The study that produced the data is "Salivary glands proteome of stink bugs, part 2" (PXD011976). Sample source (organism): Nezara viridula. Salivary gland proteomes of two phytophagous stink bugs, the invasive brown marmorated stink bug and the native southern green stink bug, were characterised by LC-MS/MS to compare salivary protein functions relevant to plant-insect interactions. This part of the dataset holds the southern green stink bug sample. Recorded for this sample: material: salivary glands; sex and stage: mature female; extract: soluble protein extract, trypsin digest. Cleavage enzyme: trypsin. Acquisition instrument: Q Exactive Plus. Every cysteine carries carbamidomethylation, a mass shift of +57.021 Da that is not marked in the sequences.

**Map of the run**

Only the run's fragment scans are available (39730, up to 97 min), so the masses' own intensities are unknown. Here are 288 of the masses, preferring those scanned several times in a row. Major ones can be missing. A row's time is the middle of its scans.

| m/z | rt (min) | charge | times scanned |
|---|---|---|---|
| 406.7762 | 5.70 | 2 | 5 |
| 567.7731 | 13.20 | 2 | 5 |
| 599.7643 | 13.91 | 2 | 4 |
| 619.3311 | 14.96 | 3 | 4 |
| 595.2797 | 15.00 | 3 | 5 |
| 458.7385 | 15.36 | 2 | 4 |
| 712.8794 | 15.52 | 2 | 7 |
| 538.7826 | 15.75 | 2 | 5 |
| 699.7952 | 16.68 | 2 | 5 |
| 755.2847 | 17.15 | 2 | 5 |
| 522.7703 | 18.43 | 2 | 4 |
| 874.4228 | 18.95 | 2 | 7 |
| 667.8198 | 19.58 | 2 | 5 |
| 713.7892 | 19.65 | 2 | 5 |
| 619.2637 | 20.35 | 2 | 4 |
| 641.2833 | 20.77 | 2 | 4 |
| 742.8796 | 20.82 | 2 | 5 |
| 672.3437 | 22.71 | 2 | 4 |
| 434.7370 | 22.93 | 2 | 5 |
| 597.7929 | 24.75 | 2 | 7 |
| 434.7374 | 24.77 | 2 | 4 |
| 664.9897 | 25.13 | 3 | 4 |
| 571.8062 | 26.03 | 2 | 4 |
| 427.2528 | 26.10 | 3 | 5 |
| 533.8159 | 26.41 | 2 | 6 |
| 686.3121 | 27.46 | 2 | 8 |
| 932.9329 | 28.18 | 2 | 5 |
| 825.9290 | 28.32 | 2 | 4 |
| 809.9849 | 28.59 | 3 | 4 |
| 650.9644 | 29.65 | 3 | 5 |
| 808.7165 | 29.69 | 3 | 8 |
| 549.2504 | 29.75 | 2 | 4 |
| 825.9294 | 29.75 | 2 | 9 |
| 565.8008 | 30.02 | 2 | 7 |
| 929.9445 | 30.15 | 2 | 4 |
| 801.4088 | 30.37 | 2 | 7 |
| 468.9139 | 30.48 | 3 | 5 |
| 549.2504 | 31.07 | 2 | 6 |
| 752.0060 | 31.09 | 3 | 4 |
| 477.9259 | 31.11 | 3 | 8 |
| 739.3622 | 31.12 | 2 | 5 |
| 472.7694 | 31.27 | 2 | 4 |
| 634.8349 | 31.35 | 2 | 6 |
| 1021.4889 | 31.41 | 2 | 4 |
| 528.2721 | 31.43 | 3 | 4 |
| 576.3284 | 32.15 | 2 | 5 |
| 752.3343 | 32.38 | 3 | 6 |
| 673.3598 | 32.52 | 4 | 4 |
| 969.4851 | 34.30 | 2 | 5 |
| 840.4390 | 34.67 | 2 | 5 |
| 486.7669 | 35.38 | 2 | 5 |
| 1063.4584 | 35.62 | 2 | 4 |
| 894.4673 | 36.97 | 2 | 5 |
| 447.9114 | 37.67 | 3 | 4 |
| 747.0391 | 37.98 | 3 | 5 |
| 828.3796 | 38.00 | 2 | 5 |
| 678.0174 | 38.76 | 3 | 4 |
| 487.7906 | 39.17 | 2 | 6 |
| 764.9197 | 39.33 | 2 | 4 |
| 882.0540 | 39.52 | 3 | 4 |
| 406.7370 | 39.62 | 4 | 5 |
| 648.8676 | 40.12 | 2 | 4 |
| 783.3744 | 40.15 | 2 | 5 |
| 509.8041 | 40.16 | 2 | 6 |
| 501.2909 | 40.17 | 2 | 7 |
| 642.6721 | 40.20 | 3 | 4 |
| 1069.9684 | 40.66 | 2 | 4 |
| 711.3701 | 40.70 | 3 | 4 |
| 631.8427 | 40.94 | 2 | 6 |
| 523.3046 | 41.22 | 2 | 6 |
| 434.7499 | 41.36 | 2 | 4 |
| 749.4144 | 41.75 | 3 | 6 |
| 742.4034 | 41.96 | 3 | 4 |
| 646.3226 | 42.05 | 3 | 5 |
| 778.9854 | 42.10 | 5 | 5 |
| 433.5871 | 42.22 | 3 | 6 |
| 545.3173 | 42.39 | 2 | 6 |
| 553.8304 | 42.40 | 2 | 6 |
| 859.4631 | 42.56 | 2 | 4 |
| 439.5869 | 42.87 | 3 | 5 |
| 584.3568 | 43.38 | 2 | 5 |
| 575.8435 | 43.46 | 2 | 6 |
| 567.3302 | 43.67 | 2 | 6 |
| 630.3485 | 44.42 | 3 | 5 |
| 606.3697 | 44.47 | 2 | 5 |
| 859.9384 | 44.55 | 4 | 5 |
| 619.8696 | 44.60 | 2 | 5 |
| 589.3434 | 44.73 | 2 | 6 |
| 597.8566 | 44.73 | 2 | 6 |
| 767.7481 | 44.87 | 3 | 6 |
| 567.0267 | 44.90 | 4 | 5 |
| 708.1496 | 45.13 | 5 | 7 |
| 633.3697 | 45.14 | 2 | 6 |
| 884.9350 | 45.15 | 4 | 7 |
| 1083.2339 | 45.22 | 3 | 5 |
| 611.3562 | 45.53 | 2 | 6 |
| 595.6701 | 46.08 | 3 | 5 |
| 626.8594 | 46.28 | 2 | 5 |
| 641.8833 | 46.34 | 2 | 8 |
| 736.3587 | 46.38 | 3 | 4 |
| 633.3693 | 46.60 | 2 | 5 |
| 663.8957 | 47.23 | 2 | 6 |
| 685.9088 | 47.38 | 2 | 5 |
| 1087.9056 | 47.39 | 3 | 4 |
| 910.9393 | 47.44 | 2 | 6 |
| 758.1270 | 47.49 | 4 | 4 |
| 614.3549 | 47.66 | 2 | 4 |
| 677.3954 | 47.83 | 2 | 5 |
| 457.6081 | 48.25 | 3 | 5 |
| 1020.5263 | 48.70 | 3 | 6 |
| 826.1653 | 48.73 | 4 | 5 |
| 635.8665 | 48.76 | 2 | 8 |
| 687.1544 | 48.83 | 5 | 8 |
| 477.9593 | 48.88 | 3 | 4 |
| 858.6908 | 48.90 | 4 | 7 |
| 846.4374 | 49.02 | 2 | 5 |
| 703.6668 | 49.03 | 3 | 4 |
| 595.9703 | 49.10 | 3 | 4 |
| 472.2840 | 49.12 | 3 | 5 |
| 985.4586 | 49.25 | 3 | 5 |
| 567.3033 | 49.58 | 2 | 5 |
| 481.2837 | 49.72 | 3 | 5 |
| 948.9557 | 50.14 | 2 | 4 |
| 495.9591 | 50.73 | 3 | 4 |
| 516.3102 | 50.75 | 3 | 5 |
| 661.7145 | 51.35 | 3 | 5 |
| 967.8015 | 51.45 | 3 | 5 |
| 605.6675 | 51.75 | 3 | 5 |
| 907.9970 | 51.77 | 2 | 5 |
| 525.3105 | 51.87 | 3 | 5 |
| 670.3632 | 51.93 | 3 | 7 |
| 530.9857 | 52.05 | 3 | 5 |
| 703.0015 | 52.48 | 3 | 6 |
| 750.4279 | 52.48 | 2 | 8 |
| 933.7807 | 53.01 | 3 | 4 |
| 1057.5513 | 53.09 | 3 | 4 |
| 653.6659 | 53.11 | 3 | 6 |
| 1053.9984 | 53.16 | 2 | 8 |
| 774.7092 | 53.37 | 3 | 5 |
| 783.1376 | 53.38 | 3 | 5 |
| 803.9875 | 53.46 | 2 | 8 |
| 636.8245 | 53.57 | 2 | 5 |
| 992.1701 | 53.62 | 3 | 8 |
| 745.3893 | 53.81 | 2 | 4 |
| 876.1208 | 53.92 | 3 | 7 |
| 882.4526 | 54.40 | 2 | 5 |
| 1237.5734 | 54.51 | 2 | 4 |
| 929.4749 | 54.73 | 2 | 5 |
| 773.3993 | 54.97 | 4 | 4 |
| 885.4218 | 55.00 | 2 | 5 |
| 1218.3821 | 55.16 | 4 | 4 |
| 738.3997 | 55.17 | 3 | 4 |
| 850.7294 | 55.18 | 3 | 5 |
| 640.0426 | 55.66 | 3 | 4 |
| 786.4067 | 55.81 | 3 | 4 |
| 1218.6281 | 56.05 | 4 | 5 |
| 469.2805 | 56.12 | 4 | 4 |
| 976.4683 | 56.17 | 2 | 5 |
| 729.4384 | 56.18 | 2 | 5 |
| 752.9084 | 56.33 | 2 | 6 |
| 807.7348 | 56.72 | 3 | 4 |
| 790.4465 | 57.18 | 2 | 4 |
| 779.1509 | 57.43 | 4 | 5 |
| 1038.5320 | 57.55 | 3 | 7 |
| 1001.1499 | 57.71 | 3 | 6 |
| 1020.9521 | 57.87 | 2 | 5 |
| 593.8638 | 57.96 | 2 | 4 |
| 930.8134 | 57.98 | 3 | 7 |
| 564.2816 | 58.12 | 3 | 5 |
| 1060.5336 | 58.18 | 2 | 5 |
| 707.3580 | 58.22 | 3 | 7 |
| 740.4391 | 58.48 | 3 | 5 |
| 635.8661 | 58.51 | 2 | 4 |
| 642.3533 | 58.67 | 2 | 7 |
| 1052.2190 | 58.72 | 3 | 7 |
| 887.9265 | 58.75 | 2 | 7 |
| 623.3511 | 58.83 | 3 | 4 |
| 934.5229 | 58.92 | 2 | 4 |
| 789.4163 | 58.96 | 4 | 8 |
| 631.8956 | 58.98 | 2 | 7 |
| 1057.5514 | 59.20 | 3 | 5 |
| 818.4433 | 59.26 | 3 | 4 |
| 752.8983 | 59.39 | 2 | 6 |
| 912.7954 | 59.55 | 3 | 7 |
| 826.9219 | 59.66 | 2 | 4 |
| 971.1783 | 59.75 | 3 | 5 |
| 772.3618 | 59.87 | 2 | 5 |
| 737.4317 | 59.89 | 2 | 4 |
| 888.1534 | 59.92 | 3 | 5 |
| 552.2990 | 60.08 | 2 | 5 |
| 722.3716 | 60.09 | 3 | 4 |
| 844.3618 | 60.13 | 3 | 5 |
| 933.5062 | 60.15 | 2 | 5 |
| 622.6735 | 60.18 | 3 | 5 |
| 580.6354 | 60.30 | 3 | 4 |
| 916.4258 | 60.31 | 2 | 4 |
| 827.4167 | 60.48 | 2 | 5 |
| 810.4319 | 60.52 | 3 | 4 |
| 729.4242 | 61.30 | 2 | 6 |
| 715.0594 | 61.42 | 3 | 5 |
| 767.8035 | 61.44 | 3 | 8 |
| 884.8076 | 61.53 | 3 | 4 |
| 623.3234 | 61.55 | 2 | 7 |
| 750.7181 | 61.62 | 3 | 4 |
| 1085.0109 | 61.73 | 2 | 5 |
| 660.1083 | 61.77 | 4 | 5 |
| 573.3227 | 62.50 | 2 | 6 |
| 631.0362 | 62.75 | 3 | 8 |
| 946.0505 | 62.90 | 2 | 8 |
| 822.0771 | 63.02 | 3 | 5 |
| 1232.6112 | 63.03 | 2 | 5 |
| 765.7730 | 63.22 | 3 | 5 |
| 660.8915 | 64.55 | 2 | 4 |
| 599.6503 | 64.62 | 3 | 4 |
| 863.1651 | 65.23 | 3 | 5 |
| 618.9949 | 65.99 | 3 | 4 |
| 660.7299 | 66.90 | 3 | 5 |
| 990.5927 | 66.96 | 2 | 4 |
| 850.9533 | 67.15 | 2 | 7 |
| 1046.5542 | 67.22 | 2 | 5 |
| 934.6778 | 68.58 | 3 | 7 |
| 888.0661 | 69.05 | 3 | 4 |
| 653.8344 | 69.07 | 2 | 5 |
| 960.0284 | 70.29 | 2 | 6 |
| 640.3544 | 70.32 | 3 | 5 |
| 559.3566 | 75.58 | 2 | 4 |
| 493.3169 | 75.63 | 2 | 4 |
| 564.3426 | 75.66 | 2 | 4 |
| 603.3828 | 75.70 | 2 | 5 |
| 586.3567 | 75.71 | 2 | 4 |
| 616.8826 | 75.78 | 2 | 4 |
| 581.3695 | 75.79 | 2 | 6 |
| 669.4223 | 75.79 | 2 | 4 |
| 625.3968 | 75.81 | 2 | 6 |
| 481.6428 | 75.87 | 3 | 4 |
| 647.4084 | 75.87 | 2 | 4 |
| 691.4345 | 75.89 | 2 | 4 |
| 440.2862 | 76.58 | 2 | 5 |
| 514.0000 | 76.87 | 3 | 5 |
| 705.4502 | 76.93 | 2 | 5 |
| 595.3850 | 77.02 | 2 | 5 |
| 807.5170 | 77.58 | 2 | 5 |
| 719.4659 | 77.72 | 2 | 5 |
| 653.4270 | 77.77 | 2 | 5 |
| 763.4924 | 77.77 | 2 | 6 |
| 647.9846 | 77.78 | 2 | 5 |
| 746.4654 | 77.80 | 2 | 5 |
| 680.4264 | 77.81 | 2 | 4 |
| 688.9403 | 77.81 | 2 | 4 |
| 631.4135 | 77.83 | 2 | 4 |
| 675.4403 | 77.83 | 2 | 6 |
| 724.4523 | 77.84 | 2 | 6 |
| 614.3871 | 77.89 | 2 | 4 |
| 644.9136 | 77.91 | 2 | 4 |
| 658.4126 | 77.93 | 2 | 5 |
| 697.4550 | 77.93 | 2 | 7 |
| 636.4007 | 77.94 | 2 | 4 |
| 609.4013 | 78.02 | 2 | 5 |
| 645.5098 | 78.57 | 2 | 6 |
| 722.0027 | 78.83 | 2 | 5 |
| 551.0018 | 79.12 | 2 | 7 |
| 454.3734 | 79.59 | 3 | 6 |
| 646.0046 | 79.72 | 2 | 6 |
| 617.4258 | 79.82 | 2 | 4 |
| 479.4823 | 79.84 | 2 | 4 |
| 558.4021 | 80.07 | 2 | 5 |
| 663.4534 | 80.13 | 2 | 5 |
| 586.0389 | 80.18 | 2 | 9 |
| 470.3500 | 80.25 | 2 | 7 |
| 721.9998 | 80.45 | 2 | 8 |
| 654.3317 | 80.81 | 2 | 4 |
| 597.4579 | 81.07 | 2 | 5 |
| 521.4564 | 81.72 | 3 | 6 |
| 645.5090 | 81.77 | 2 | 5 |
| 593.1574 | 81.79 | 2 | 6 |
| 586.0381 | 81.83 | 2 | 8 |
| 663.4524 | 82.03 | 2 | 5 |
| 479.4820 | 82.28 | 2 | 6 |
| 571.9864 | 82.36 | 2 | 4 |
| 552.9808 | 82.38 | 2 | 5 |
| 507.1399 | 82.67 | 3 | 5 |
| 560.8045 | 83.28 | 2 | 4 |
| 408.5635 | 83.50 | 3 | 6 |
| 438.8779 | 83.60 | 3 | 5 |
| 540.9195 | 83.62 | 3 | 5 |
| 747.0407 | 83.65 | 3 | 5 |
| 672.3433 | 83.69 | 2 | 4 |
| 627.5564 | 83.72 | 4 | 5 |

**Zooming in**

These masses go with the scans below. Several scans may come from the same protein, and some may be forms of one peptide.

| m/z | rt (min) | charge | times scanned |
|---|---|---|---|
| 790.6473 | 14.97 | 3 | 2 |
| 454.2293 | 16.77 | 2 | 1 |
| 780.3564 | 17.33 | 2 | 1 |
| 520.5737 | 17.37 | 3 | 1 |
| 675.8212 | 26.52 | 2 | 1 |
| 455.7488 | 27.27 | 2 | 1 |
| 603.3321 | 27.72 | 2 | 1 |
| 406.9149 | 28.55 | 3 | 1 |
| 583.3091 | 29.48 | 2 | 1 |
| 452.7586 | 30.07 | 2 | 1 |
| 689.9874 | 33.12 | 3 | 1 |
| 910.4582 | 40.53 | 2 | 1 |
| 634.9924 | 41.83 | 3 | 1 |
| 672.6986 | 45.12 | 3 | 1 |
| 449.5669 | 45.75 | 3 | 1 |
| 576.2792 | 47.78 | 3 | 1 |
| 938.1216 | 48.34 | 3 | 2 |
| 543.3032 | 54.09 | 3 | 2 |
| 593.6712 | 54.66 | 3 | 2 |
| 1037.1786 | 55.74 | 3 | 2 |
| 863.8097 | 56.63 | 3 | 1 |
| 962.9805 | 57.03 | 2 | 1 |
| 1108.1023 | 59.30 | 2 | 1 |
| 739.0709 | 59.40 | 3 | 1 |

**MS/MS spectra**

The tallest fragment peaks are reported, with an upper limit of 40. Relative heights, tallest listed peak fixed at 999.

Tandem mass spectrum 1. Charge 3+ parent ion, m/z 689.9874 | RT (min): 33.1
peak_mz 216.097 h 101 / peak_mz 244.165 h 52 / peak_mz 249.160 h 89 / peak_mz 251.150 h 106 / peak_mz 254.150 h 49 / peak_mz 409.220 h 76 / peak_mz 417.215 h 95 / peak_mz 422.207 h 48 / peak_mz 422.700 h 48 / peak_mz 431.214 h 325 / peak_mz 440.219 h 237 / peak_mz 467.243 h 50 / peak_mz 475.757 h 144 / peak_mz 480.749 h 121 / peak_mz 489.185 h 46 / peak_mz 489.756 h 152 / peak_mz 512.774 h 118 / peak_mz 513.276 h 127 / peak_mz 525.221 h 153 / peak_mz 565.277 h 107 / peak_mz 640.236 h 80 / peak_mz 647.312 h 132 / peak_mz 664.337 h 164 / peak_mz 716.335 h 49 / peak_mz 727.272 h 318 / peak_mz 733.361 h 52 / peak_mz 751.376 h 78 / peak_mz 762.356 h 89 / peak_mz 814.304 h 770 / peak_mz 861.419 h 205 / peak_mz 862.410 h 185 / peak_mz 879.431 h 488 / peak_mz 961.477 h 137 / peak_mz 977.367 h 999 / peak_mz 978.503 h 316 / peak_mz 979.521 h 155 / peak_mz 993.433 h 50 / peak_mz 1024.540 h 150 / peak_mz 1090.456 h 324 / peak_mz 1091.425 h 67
Leading candidate: QADHLVSQVLYSSDCMSK - 0.99
What each peak is:
525.221 → y4
640.236 → y5
727.272 → y6
814.304 → y7
977.367 → y8
489.185 → y8²⁺
1090.456 → y9
565.277 → b5
664.337 → b6
751.376 → b7
879.431 → b8
440.219 → b8²⁺
978.503 → b9
489.756 → b9²⁺
647.312 → b6-NH3
733.361 → b7-H2O
861.419 → b8-H2O
862.410 → b8-NH3
431.214 → b8-H2O²⁺
961.477 → b9-NH3
480.749 → b9-H2O²⁺
216.097 → internal SQ
251.150 → internal HL

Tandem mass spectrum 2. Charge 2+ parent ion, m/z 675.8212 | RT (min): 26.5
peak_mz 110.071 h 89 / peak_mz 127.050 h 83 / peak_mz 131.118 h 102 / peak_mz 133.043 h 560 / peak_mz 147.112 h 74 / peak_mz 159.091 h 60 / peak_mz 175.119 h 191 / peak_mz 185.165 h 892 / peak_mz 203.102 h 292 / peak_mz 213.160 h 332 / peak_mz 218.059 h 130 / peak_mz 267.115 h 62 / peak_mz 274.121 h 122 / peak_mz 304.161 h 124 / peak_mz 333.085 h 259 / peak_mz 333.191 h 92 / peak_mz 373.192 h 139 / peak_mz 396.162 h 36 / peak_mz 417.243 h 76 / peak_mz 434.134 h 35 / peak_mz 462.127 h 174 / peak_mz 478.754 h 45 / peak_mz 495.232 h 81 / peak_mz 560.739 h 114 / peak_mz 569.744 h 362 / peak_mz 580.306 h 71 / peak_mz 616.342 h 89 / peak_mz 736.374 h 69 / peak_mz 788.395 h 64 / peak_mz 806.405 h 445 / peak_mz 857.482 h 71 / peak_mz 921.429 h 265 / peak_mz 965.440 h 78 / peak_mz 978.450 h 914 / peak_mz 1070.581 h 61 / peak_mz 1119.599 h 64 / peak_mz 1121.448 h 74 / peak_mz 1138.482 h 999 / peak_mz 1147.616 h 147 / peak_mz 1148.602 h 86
Leading candidate: VLCGDEPYLER - 0.99
What each peak is:
175.119 → y1
304.161 → y2
417.243 → y3
580.306 → y4
806.405 → y6
921.429 → y7
978.450 → y8
1138.482 → y9
569.744 → y9²⁺
213.160 → b2
373.192 → b3
788.395 → y6-H2O
1121.448 → y9-NH3
560.739 → y9-H2O²⁺
185.165 → a2
218.059 → internal CG
274.121 → internal LC
333.085 → internal CGD
462.127 → internal CGDE
133.043 → imm C(cam)
Probable co-eluting peptide: GSHNVLQPSVWK, charge 2, m/z 676.36; its peaks: y1 147.112, y2 333.191, b4 396.162, b5 495.232, y5 616.342, b7 736.374, y7 857.482

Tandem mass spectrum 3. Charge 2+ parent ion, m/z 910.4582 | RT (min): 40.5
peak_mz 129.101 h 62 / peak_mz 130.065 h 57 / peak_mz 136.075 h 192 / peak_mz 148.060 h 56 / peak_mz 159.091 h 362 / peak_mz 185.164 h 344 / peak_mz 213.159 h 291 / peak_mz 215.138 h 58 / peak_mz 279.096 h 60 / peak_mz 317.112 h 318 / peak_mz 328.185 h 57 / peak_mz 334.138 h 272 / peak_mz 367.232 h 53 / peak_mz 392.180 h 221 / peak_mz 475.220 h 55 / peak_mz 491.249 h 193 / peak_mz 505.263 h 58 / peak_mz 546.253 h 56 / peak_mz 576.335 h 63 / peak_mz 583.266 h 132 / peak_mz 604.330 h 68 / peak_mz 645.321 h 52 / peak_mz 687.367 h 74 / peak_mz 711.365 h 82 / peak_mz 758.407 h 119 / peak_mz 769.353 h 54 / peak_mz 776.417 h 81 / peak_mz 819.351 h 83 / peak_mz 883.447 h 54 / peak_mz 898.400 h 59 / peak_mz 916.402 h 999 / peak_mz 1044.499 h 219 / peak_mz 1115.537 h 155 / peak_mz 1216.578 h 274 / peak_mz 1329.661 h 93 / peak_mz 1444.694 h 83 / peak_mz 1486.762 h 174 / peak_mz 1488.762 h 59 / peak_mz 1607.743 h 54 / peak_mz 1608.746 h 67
Leading candidate: VLYDLTAKPPGTTEWE - 0.99
What each peak is:
148.060 → y1
334.138 → y2
819.351 → y7
916.402 → y8
1044.499 → y9
1115.537 → y10
1216.578 → y11
1329.661 → y12
1444.694 → y13
1607.743 → y14
213.159 → b2
491.249 → b4
604.330 → b5
776.417 → b7
1486.762 → b14
898.400 → y8-H2O
687.367 → b6-H2O
758.407 → b7-H2O
185.164 → a2
576.335 → a5
215.138 → internal LT
279.096 → internal YD
392.180 → internal LYD
505.263 → internal LYDL
583.266 → internal PPGTTE
136.075 → imm Y
159.091 → imm W
1608.746 → y14 13C

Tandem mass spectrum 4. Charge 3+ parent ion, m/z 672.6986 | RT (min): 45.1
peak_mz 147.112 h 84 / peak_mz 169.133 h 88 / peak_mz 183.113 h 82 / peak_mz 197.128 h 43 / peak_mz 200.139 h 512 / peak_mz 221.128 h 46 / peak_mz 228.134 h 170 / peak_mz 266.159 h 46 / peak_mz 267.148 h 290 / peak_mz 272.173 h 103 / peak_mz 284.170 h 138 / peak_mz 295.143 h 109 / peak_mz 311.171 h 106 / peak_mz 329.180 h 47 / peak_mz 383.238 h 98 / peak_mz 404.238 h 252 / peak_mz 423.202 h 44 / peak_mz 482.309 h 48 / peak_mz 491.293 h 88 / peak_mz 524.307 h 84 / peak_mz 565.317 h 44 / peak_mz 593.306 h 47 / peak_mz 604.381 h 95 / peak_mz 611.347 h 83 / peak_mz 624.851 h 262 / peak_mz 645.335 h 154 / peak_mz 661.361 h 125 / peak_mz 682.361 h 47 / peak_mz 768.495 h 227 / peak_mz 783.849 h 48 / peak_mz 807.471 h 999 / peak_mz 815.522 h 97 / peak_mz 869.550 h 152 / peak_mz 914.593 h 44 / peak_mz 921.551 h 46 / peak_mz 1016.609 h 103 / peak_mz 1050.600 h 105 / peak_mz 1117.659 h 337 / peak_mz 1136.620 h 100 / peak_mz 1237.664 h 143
Leading candidate: FFQGISVTSEIPVEVVHK - 0.99
What each peak is:
147.112 → y1
284.170 → y2
383.238 → y3
482.309 → y4
611.347 → y5
807.471 → y7
404.238 → y7²⁺
1136.620 → y10
1237.664 → y11
295.143 → b2
423.202 → b3
593.306 → b5
266.159 → y2-H2O
267.148 → a2
169.133 → internal PV-CO
197.128 → internal PV
524.307 → internal PVEVV
661.361 → internal PVEVVH

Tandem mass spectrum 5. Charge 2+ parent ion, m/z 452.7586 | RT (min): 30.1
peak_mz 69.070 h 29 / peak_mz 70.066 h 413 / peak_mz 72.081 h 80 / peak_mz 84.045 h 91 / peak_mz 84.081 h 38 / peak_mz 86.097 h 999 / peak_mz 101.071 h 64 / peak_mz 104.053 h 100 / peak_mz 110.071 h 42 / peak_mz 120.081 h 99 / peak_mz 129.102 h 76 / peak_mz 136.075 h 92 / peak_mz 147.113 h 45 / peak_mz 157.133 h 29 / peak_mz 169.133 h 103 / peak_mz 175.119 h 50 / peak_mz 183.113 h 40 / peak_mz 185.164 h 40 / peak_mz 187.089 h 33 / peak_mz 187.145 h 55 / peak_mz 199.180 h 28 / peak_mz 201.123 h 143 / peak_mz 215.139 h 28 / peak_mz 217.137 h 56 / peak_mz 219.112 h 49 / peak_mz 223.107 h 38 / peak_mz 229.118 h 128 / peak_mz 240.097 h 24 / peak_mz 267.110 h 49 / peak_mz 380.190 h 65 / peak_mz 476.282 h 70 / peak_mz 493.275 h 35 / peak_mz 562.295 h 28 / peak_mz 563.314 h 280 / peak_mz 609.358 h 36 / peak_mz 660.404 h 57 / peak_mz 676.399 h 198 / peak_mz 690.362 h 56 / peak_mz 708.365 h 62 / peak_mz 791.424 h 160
Leading candidate: IDISSLTR - 0.90
What each peak is:
175.119 → y1
476.282 → y4
563.314 → y5
676.399 → y6
791.424 → y7
229.118 → b2
201.123 → a2
187.145 → internal LT-CO
215.139 → internal LT
86.097 → imm L/I

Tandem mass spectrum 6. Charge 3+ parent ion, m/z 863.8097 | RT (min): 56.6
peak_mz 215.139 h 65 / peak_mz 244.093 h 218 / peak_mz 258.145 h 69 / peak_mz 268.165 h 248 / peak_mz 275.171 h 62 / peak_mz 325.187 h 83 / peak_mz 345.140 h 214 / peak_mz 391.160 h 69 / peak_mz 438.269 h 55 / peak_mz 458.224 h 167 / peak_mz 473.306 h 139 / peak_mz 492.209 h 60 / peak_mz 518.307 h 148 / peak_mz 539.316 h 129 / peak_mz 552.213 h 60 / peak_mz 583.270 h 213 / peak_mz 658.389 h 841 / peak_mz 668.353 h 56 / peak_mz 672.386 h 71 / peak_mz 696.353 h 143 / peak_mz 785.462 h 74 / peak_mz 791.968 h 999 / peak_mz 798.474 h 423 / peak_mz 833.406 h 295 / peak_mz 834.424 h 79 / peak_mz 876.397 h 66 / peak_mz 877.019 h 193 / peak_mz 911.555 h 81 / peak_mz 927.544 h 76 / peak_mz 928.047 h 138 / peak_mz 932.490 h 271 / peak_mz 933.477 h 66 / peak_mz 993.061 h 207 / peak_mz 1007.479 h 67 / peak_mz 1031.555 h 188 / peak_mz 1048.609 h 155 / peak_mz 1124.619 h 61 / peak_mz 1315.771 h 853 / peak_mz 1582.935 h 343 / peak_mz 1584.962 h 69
Leading candidate: ITQDFMTGIPAVPGIHLPIDVVQK - 0.99
What each peak is:
275.171 → y2
473.306 → y4
798.474 → y7
911.555 → y8
1048.609 → y9
1315.771 → y12
658.389 → y12²⁺
1582.935 → y15
791.968 → y15²⁺
877.019 → y17²⁺
927.544 → y18²⁺
993.061 → y19²⁺
215.139 → b2
458.224 → b4
1007.479 → b9
258.145 → y2-NH3
325.187 → b3-H2O
876.397 → b8-H2O
244.093 → internal QD
268.165 → internal GIP
345.140 → internal TQD
391.160 → internal QDF
492.209 → internal TQDF
518.307 → internal PGIHL
928.047 → y18²⁺ 13C

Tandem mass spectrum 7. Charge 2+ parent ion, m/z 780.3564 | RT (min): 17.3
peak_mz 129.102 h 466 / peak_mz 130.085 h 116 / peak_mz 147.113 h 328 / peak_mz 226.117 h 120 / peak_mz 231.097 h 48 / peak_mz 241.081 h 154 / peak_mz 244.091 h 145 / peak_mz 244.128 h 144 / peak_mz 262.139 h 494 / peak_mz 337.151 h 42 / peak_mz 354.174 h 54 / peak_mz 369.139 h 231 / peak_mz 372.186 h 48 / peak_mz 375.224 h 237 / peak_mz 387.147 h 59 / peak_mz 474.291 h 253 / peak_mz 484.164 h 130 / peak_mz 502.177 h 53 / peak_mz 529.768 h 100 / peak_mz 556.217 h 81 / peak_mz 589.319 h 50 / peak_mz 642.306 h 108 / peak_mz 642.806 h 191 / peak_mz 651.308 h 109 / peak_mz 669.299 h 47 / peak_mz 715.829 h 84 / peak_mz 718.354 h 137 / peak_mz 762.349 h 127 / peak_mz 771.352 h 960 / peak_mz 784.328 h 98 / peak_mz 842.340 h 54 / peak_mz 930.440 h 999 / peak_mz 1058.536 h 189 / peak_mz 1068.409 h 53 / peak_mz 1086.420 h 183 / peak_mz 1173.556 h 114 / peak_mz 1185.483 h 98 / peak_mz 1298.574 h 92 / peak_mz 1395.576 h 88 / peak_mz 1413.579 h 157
Leading candidate: EEQDKPDEDVLDK - 0.99
What each peak is:
147.113 → y1
262.139 → y2
375.224 → y3
474.291 → y4
589.319 → y5
718.354 → y6
930.440 → y8
1058.536 → y9
529.768 → y9²⁺
1173.556 → y10
651.308 → y11²⁺
715.829 → y12²⁺
387.147 → b3
502.177 → b4
842.340 → b7
1086.420 → b9
1185.483 → b10
1298.574 → b11
1413.579 → b12
129.102 → y1-H2O
130.085 → y1-NH3
244.128 → y2-H2O
642.306 → y11-H2O²⁺
642.806 → y11-NH3²⁺
241.081 → b2-H2O
369.139 → b3-H2O
484.164 → b4-H2O
1068.409 → b9-H2O
1395.576 → b12-H2O
231.097 → a2
771.352 → parent-H2O²⁺
244.091 → internal QD
372.186 → internal QDK

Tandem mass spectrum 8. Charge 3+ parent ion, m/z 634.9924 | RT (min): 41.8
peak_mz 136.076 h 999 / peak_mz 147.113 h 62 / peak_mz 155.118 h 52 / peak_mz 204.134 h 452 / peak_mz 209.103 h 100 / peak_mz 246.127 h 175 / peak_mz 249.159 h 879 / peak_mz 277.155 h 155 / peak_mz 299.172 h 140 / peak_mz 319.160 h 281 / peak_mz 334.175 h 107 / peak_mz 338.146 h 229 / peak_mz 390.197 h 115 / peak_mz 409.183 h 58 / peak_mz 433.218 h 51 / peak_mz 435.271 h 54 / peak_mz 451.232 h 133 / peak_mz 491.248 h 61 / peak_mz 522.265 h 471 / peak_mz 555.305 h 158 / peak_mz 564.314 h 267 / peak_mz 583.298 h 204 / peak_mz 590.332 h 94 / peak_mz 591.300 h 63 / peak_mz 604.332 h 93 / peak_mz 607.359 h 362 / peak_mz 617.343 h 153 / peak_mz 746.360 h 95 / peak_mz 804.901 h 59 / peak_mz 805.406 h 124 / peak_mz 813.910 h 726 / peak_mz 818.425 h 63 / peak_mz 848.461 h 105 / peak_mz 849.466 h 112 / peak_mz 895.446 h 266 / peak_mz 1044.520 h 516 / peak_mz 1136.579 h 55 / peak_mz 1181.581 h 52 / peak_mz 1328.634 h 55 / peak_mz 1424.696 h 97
Leading candidate: LYGLQFHPEVDLTAN(+0.98)GK - 0.99
What each peak is:
147.113 → y1
204.134 → y2
319.160 → y3
390.197 → y4
491.248 → y5
246.127 → y5²⁺
604.332 → y6
818.425 → y8
1044.520 → y10
1181.581 → y11
591.300 → y11²⁺
1328.634 → y12
813.910 → y15²⁺
895.446 → y16²⁺
277.155 → b2
334.175 → b3
804.901 → y15-H2O²⁺
805.406 → y15-NH3²⁺
249.159 → a2
299.172 → internal GLQ
136.076 → imm Y

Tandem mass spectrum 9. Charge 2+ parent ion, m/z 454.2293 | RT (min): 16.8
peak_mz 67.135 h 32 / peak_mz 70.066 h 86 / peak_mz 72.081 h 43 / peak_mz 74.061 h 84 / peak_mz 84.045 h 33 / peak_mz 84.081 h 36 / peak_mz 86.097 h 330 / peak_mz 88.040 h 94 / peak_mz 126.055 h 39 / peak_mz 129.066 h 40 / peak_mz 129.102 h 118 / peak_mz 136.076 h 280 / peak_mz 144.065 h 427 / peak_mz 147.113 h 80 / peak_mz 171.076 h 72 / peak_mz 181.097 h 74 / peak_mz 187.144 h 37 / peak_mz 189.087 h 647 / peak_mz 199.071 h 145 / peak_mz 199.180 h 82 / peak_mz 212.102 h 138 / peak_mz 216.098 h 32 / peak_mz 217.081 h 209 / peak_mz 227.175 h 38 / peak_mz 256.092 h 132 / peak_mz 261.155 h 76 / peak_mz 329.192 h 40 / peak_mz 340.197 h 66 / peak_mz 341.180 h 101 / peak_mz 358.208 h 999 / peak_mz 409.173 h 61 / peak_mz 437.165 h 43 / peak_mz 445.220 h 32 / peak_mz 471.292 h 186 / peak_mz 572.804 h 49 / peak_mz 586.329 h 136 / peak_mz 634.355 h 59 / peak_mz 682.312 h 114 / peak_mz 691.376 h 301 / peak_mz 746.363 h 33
Leading candidate: DTGYIPNK - 0.99
What each peak is:
147.113 → y1
261.155 → y2
358.208 → y3
471.292 → y4
634.355 → y5
691.376 → y6
217.081 → b2
437.165 → b4
129.102 → y1-H2O
340.197 → y3-H2O
341.180 → y3-NH3
199.071 → b2-H2O
256.092 → b3-H2O
88.040 → a1
189.087 → a2
409.173 → a4
445.220 → parent-H2O²⁺
212.102 → internal PN
70.066 → imm P
74.061 → imm T
84.081 → imm K-NH3
86.097 → imm L/I
136.076 → imm Y

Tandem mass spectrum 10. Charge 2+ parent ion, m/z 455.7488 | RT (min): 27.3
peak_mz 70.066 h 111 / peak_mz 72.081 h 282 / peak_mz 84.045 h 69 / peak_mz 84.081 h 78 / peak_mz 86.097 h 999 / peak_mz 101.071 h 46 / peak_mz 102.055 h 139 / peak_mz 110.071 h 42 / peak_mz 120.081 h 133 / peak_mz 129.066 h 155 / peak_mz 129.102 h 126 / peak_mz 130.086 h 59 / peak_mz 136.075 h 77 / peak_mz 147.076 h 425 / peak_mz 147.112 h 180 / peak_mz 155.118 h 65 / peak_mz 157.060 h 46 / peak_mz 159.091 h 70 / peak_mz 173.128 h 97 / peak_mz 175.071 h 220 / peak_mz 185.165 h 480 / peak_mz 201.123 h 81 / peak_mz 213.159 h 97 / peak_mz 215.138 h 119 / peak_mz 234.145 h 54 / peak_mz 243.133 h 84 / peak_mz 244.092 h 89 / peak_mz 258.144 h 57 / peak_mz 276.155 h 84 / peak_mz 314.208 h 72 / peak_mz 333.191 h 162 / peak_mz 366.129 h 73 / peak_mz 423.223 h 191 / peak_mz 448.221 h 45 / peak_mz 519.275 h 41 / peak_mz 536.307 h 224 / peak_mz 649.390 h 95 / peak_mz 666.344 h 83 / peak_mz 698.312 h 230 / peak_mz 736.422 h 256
Leading candidate: SSSLLFEK - 0.99
What each peak is:
147.112 → y1
276.155 → y2
423.223 → y3
536.307 → y4
649.390 → y5
736.422 → y6
175.071 → b2
129.102 → y1-H2O
130.086 → y1-NH3
258.144 → y2-H2O
519.275 → y4-NH3
157.060 → b2-H2O
244.092 → b3-H2O
147.076 → a2
173.128 → internal SL-CO
201.123 → internal SL
314.208 → internal SLL
84.045 → imm E-H2O
84.081 → imm K-NH3
86.097 → imm L/I
102.055 → imm E
120.081 → imm F

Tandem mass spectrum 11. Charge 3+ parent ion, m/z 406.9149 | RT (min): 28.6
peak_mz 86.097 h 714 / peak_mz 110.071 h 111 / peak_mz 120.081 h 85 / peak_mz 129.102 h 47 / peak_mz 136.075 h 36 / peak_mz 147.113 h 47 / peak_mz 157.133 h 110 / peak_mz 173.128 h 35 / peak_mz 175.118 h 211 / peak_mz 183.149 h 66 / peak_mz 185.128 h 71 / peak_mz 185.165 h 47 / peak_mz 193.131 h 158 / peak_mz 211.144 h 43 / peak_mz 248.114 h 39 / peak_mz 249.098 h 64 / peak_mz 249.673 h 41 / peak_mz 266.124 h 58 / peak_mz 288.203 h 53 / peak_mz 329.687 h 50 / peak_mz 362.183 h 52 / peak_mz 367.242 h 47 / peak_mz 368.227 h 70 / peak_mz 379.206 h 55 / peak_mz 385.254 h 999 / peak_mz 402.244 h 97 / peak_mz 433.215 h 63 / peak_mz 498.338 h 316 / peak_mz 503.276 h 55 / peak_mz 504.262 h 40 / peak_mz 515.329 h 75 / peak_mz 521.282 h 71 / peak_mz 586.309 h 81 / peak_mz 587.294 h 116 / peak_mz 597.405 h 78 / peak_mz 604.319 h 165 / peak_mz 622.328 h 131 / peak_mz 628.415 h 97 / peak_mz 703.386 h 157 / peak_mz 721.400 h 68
Leading candidate: QHLAATVLPIR - 0.99
What each peak is:
175.118 → y1
288.203 → y2
385.254 → y3
193.131 → y3²⁺
498.338 → y4
249.673 → y4²⁺
597.405 → y5
266.124 → b2
379.206 → b3
521.282 → b5
622.328 → b6
721.400 → b7
367.242 → y3-H2O
368.227 → y3-NH3
248.114 → b2-H2O
249.098 → b2-NH3
362.183 → b3-NH3
433.215 → b4-NH3
503.276 → b5-H2O
604.319 → b6-H2O
703.386 → b7-H2O
157.133 → internal LA-CO
183.149 → internal LP-CO
185.128 → internal LA
211.144 → internal LP
86.097 → imm L/I
110.071 → imm H

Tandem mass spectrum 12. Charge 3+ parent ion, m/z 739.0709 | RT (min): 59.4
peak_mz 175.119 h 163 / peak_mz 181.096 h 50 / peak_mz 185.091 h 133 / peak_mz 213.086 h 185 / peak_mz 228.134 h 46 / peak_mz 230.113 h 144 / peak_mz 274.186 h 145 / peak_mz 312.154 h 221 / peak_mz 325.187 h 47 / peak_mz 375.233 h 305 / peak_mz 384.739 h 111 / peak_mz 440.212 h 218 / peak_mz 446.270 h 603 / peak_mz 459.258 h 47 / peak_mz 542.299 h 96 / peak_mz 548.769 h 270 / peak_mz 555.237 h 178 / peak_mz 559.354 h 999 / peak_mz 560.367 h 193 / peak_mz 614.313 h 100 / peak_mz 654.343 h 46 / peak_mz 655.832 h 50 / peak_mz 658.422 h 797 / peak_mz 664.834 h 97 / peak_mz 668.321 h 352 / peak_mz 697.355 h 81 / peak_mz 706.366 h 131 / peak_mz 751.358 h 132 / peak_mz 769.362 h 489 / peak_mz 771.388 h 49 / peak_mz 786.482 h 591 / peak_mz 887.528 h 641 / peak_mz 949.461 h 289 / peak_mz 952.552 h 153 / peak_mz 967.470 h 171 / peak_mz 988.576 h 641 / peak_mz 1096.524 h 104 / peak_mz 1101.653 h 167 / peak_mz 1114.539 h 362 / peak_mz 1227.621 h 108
Leading candidate: DPVQDITPTFLTTQVLATVR - 0.95
What each peak is:
175.119 → y1
274.186 → y2
375.233 → y3
446.270 → y4
559.354 → y5
658.422 → y6
786.482 → y7
887.528 → y8
988.576 → y9
1101.653 → y10
213.086 → b2
312.154 → b3
440.212 → b4
555.237 → b5
668.321 → b6
769.362 → b7
967.470 → b9
1114.539 → b10
1227.621 → b11
384.739 → y7-H2O²⁺
751.358 → b7-H2O
949.461 → b9-H2O
1096.524 → b10-H2O
185.091 → a2
228.134 → internal VQ
230.113 → internal TQ
325.187 → internal PVQ
459.258 → internal PTFL
654.343 → internal PVQDIT

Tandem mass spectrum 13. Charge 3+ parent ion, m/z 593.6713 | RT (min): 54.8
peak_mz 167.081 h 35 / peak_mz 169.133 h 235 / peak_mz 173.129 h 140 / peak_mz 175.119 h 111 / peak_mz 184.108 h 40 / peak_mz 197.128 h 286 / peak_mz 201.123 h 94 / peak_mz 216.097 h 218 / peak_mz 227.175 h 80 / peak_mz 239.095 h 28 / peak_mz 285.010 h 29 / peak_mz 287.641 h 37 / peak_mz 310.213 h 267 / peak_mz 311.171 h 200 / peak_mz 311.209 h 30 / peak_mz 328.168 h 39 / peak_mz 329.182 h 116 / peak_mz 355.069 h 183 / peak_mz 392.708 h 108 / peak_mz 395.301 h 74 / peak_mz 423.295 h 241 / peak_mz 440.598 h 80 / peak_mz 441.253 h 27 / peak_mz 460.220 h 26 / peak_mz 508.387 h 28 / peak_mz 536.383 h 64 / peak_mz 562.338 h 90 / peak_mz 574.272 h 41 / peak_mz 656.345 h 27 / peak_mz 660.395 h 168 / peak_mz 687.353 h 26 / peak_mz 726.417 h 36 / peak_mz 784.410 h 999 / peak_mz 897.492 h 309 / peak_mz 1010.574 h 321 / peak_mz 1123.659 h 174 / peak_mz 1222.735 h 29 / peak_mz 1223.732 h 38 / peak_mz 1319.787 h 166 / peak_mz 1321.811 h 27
Leading candidate: ISQMPVILLPLHFDR - 0.99
What each peak is:
175.119 → y1
574.272 → y4
287.641 → y4²⁺
687.353 → y5
784.410 → y6
392.708 → y6²⁺
897.492 → y7
1010.574 → y8
1123.659 → y9
562.338 → y9²⁺
1222.735 → y10
1319.787 → y11
660.395 → y11²⁺
201.123 → b2
329.182 → b3
460.220 → b4
656.345 → b6
311.171 → b3-H2O
173.129 → a2
169.133 → internal PV-CO
197.128 → internal PV
216.097 → internal SQ
227.175 → internal IL
310.213 → internal PVI
328.168 → internal MPV
423.295 → internal PVIL
441.253 → internal MPVI
536.383 → internal PVILL
1223.732 → y10 13C

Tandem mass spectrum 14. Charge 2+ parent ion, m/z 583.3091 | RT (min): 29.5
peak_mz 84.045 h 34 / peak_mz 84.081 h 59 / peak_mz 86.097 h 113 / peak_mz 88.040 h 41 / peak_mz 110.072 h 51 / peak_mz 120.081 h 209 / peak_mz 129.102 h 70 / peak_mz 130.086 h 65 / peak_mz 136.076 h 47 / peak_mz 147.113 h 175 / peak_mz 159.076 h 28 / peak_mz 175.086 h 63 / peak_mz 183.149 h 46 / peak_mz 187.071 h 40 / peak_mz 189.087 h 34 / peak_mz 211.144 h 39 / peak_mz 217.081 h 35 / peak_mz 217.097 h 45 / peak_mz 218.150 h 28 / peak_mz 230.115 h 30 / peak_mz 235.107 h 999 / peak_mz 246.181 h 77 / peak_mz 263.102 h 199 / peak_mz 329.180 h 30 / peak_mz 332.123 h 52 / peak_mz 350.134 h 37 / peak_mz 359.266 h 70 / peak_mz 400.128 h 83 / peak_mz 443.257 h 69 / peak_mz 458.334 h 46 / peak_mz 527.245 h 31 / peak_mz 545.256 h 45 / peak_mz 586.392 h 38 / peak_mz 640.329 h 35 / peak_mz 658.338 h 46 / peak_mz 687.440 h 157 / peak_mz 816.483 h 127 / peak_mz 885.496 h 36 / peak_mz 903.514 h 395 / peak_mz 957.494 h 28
Leading candidate: DFSETQVLVK - 0.99
What each peak is:
147.113 → y1
246.181 → y2
359.266 → y3
458.334 → y4
586.392 → y5
687.440 → y6
816.483 → y7
903.514 → y8
263.102 → b2
350.134 → b3
129.102 → y1-H2O
130.086 → y1-NH3
885.496 → y8-H2O
443.257 → y8-H2O²⁺
332.123 → b3-H2O
88.040 → a1
235.107 → a2
189.087 → internal SE-CO
217.081 → internal SE
230.115 → internal TQ
329.180 → internal TQV
84.045 → imm E-H2O
84.081 → imm K-NH3
86.097 → imm L/I
120.081 → imm F

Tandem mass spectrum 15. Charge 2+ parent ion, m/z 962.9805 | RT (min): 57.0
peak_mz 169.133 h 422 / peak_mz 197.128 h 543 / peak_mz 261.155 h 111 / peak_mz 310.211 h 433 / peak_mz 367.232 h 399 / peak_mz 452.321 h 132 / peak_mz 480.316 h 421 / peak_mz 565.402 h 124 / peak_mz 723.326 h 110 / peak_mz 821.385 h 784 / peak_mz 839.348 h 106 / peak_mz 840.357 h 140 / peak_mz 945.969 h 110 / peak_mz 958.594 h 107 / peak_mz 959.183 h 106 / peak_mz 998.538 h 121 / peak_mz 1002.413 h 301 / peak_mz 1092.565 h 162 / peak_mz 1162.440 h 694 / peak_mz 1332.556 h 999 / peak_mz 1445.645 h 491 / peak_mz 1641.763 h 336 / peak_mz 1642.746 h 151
Leading candidate: IGIPVLGICYGMQMMNK - 0.90
What each peak is:
261.155 → y2
839.348 → y7
1002.413 → y8
1162.440 → y9
1332.556 → y11
1445.645 → y12
723.326 → y12²⁺
1641.763 → y14
821.385 → y14²⁺
480.316 → b5
452.321 → a5
169.133 → internal PV-CO
197.128 → internal PV
310.211 → internal IPV
367.232 → internal GIPV

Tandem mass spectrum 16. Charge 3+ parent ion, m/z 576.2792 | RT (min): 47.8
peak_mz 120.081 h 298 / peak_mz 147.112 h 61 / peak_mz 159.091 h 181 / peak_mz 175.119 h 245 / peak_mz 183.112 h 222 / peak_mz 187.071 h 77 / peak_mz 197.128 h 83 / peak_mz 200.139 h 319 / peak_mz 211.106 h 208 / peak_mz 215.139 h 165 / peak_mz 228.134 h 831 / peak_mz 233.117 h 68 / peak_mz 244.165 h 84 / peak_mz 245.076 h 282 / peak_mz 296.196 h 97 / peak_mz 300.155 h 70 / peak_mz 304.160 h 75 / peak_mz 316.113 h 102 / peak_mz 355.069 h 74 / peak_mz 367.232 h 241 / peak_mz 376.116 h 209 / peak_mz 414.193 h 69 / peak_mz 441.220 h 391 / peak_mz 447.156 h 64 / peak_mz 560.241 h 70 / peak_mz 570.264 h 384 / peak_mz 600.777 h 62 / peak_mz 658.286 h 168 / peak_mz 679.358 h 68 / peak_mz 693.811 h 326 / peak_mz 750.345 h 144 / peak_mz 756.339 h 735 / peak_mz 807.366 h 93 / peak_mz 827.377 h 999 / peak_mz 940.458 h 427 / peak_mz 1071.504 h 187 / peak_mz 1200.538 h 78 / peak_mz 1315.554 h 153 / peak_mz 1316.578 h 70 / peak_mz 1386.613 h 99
Leading candidate: INLADEMLAWEHER - 0.99
What each peak is:
175.119 → y1
304.160 → y2
441.220 → y3
570.264 → y4
756.339 → y5
827.377 → y6
414.193 → y6²⁺
940.458 → y7
1071.504 → y8
1200.538 → y9
600.777 → y9²⁺
1315.554 → y10
658.286 → y10²⁺
1386.613 → y11
693.811 → y11²⁺
750.345 → y12²⁺
807.366 → y13²⁺
228.134 → b2
211.106 → b2-NH3
200.139 → a2
187.071 → internal AD
245.076 → internal DE
300.155 → internal LAD
316.113 → internal ADE
376.116 → internal DEM
447.156 → internal ADEM
159.091 → imm W

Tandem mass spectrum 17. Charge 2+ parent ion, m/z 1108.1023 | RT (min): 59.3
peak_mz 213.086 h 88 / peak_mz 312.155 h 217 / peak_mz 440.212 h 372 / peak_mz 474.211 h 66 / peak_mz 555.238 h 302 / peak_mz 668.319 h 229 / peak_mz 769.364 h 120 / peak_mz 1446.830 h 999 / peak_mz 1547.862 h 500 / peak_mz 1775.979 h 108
The same neutral mass as scan 12, at another charge and at about the same time. Shared peaks include that scan's b2, b3, b4, b5, b6 and b7.
Leading candidate: DPVQDITPTFLTTQVLATVR - 0.90
What each peak is:
1446.830 → y13
1547.862 → y14
1775.979 → y16
213.086 → b2
312.155 → b3
440.212 → b4
555.238 → b5
668.319 → b6
769.364 → b7

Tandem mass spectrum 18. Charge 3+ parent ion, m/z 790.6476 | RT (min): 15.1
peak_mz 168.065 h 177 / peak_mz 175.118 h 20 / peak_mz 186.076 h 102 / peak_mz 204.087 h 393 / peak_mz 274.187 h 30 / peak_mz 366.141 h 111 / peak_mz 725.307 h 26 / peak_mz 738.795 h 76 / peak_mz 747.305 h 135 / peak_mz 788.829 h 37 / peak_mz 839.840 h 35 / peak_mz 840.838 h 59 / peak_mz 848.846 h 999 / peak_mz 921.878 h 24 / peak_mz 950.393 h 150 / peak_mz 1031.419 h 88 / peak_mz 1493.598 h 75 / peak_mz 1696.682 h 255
Leading candidate: no reliable match

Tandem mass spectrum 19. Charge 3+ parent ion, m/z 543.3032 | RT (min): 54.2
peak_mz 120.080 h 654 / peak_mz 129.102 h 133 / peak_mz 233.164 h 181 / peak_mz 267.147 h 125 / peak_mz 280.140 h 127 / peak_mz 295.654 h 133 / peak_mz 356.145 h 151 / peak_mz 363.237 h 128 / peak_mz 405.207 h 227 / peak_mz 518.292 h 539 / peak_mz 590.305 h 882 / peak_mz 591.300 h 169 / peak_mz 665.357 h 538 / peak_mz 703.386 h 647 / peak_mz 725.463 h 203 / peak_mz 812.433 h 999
Leading candidate: AHAPVNILFFLSGGGK - 0.90
What each peak is:
405.207 → y5
518.292 → y6
665.357 → y7
812.433 → y8
280.140 → b3
590.305 → b6
295.654 → b6²⁺
703.386 → b7
129.102 → y1-H2O
120.080 → imm F

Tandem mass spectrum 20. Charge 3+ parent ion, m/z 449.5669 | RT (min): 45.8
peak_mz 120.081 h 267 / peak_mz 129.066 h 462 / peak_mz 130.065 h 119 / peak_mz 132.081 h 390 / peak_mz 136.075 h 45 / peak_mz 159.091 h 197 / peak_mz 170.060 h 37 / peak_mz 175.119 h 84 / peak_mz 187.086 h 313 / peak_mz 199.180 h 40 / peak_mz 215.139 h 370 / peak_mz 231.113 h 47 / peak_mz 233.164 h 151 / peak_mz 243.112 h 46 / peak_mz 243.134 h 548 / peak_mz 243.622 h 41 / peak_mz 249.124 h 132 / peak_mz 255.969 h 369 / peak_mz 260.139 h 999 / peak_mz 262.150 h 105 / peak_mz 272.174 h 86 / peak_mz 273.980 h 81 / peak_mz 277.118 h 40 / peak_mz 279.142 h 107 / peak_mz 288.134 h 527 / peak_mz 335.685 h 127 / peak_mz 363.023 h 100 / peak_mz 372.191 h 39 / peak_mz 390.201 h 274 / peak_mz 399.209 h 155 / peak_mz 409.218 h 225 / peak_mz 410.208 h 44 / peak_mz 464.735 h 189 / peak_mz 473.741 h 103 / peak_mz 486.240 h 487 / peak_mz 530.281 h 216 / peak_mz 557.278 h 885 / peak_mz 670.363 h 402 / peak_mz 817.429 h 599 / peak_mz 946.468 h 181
Leading candidate: TWLEFLASHSR - 0.99
What each peak is:
175.119 → y1
262.150 → y2
399.209 → y3
486.240 → y4
243.622 → y4²⁺
557.278 → y5
279.142 → y5²⁺
670.363 → y6
335.685 → y6²⁺
817.429 → y7
409.218 → y7²⁺
946.468 → y8
473.741 → y8²⁺
530.281 → y9²⁺
288.134 → b2
464.735 → y8-H2O²⁺
260.139 → a2
215.139 → internal LE-CO
243.134 → internal LE
249.124 → internal EF-CO
277.118 → internal EF
372.191 → internal LEF-H2O
390.201 → internal LEF
120.081 → imm F
159.091 → imm W

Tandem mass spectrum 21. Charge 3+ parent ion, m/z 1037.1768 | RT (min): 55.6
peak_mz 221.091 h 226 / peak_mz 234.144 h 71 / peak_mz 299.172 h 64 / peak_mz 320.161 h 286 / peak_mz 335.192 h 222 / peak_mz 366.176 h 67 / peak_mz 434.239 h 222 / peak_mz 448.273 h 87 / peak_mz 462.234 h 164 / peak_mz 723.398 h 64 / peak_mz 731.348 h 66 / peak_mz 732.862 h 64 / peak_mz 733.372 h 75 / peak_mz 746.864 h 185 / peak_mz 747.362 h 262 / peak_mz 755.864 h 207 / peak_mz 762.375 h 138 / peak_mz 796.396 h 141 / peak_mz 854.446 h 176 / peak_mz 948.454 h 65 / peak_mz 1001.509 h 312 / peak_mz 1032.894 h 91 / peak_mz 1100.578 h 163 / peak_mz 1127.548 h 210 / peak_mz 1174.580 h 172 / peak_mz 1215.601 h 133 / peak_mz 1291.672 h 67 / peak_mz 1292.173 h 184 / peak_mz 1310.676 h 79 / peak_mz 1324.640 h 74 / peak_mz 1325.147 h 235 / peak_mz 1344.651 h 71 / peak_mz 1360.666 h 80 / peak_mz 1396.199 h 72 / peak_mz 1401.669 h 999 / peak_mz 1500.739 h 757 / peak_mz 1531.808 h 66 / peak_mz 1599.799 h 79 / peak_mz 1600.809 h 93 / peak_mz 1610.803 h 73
Leading candidate: YGVAAGDKPGPNPANTVVGEDVFMQFITSK - 0.99
What each peak is:
234.144 → y2
335.192 → y3
448.273 → y4
723.398 → y6
854.446 → y7
1001.509 → y8
1100.578 → y9
1215.601 → y10
1344.651 → y11
1401.669 → y12
1500.739 → y13
1599.799 → y14
1174.580 → y22²⁺
1324.640 → y25²⁺
221.091 → b2
320.161 → b3
462.234 → b5
762.375 → b8
1127.548 → b12
755.864 → b16²⁺
746.864 → b16-H2O²⁺
747.362 → b16-NH3²⁺
796.396 → b17-H2O²⁺
434.239 → a5
299.172 → internal GVAA
366.176 → internal PGPN
1600.809 → y14 13C

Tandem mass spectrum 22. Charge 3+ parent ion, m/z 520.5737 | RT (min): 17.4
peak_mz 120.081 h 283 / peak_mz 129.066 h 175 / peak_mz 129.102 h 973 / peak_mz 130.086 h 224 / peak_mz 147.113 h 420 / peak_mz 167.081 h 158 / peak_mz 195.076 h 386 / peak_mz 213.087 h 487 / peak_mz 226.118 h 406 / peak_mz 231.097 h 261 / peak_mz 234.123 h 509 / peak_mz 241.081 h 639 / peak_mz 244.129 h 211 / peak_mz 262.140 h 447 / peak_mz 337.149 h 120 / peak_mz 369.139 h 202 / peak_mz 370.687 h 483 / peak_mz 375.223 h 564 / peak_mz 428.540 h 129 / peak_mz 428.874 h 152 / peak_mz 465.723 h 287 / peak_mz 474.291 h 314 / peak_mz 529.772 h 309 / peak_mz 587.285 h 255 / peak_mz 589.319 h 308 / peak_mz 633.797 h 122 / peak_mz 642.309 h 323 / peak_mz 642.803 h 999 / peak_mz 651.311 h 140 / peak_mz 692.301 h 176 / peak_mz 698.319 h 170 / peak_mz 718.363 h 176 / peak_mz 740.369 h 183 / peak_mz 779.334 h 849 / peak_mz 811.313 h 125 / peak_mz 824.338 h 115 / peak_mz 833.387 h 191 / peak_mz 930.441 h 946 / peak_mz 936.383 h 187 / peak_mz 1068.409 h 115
Same neutral mass as scan 7, in a different charge state and at about the same time. The peaks in common include scan 7's y2, y3, y4, y5, y6, y8, y9²⁺ and y11²⁺.
Leading candidate: EEQDKPDEDVLDK - 0.99
What each peak is:
147.113 → y1
262.140 → y2
375.223 → y3
474.291 → y4
589.319 → y5
718.363 → y6
833.387 → y7
930.441 → y8
465.723 → y8²⁺
529.772 → y9²⁺
587.285 → y10²⁺
651.311 → y11²⁺
129.102 → y1-H2O
130.086 → y1-NH3
244.129 → y2-H2O
642.309 → y11-H2O²⁺
642.803 → y11-NH3²⁺
241.081 → b2-H2O
369.139 → b3-H2O
824.338 → b7-H2O
1068.409 → b9-H2O
231.097 → a2
213.087 → internal PD

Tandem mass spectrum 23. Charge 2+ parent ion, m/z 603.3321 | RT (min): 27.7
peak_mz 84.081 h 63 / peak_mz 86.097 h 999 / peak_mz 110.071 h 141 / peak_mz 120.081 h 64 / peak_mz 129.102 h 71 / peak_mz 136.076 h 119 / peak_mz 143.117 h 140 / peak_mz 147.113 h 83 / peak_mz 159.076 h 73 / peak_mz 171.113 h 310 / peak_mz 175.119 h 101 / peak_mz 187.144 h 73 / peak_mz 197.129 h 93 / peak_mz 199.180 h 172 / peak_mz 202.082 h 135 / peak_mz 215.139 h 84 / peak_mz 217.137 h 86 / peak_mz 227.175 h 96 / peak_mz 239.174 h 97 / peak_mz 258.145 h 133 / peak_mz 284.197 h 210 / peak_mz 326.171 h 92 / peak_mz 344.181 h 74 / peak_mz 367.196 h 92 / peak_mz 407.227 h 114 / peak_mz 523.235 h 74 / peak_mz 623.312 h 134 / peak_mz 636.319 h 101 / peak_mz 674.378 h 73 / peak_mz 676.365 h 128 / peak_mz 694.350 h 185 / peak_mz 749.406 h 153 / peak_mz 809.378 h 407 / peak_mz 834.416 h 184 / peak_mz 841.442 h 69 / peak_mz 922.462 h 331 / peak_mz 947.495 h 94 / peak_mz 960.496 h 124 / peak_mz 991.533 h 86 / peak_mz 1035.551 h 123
Leading candidate: VAILDAGAQYGK - 0.99
What each peak is:
147.113 → y1
367.196 → y3
623.312 → y6
694.350 → y7
809.378 → y8
922.462 → y9
1035.551 → y10
171.113 → b2
284.197 → b3
129.102 → y1-H2O
143.117 → a2
199.180 → internal IL-CO
227.175 → internal IL
84.081 → imm K-NH3
86.097 → imm L/I
136.076 → imm Y

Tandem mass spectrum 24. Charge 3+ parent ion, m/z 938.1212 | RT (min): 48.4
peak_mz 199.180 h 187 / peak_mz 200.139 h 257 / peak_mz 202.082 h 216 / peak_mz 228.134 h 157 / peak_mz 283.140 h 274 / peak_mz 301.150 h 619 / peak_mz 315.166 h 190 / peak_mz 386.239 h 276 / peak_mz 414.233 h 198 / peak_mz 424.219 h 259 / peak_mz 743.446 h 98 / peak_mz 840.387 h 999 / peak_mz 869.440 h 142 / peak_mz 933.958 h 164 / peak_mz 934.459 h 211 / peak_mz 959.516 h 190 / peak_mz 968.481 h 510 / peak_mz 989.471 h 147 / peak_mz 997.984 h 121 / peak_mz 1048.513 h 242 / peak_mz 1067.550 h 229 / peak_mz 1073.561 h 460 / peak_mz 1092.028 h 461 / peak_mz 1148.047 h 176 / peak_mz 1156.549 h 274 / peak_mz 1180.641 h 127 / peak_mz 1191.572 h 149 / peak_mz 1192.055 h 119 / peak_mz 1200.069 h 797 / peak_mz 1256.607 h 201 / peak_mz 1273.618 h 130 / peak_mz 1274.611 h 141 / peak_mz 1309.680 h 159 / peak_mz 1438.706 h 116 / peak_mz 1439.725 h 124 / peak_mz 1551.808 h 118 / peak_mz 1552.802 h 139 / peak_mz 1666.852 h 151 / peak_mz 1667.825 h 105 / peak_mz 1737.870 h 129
Leading candidate: VSNLSESTQEADLEELVKPFGDYNK - 0.99
What each peak is:
424.219 → y3
840.387 → y7
968.481 → y8
1067.550 → y9
1180.641 → y10
1309.680 → y11
1438.706 → y12
1551.808 → y13
1737.870 → y15
869.440 → y15²⁺
933.958 → y16²⁺
997.984 → y17²⁺
1048.513 → y18²⁺
1092.028 → y19²⁺
1156.549 → y20²⁺
1200.069 → y21²⁺
1256.607 → y22²⁺
301.150 → b3
414.233 → b4
989.471 → y17-NH3²⁺
1148.047 → y20-NH3²⁺
283.140 → b3-H2O
386.239 → a4
200.139 → internal NL-CO
202.082 → internal SN
228.134 → internal NL
315.166 → internal SNL
934.459 → y16²⁺ 13C
1552.802 → y13 13C

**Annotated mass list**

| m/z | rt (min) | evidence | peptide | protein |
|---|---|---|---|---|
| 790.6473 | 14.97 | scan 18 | not assigned | - |
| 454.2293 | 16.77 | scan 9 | DTGYIPNK | Eukaryotic translation initiation factor 3 subunit G (A0A9P0HGR2) |
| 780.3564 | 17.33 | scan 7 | EEQDKPDEDVLDK | Eukaryotic translation initiation factor 3 subunit G (A0A9P0HGR2) |
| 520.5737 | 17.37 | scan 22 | EEQDKPDEDVLDK | Eukaryotic translation initiation factor 3 subunit G (A0A9P0HGR2) |
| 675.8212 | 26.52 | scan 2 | VLCGDEPYLER | GMP synthase (glutamine-hydrolyzing) (A0A9P0HT90) |
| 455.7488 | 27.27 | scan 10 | SSSLLFEK | BOS complex subunit NCLN (A0A9P0EAN7) |
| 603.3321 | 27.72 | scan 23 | VAILDAGAQYGK | GMP synthase (glutamine-hydrolyzing) (A0A9P0HT90) |
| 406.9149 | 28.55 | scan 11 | QHLAATVLPIR | GMP synthase (glutamine-hydrolyzing) (A0A9P0HT90) |
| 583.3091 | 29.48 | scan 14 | DFSETQVLVK | GMP synthase (glutamine-hydrolyzing) (A0A9P0HT90) |
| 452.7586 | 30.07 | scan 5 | IDISSLTR | BOS complex subunit NCLN (A0A9P0EAN7) |
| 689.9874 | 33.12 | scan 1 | QADHLVSQVLYSSDCMSK | GMP synthase (glutamine-hydrolyzing) (A0A9P0HT90) |
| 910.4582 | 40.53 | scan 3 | VLYDLTAKPPGTTEWE | GMP synthase (glutamine-hydrolyzing) (A0A9P0HT90) |
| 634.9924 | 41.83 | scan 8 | LYGLQFHPEVDLTAN(+0.98)GK | GMP synthase (glutamine-hydrolyzing) (A0A9P0HT90) |
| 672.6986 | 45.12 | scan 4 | FFQGISVTSEIPVEVVHK | BOS complex subunit NCLN (A0A9P0EAN7) |
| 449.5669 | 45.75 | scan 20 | TWLEFLASHSR | BOS complex subunit NCLN (A0A9P0EAN7) |
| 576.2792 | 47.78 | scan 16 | INLADEMLAWEHER | BOS complex subunit NCLN (A0A9P0EAN7) |
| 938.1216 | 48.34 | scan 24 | VSNLSESTQEADLEELVKPFGDYNK | Eukaryotic translation initiation factor 3 subunit G (A0A9P0HGR2) |
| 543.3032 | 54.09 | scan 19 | AHAPVNILFFLSGGGK | BOS complex subunit NCLN (A0A9P0EAN7) |
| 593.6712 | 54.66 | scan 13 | ISQMPVILLPLHFDR | GMP synthase (glutamine-hydrolyzing) (A0A9P0HT90) |
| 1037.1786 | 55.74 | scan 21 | YGVAAGDKPGPNPANTVVGEDVFMQFITSK | Eukaryotic translation initiation factor 3 subunit G (A0A9P0HGR2) |
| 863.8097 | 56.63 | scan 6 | ITQDFMTGIPAVPGIHLPIDVVQK | GMP synthase (glutamine-hydrolyzing) (A0A9P0HT90) |
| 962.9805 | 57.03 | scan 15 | IGIPVLGICYGMQMMNK | GMP synthase (glutamine-hydrolyzing) (A0A9P0HT90) |
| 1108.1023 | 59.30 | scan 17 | DPVQDITPTFLTTQVLATVR | GMP synthase (glutamine-hydrolyzing) (A0A9P0HT90) |
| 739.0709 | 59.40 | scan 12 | DPVQDITPTFLTTQVLATVR | GMP synthase (glutamine-hydrolyzing) (A0A9P0HT90) |

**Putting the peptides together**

- Scans 1, 2, 3, 6, 8, 11, 12, 13, 14, 15, 17 and 23: 11 peptides of GMP synthase (glutamine-hydrolyzing) (NEZAVI_LOCUS15272, A0A9P0HT90). These scans cover residues 16-27, 84-100, 172-188, 435-455, 493-503, 558-610, 629-652 and 666-681 of its 681 residues.
- Scans 4, 5, 10, 16, 19 and 20: 6 peptides of BOS complex subunit NCLN (NEZAVI_LOCUS4537, A0A9P0EAN7). These scans cover residues 261-276, 333-350, 352-365, 397-404 and 439-457 of its 550 residues.
- Scans 7, 9, 21, 22 and 24: 4 peptides of Eukaryotic translation initiation factor 3 subunit G (NEZAVI_LOCUS10657, A0A9P0HGR2). These scans cover residues 74-116, 143-150 and 203-227 of its 281 residues.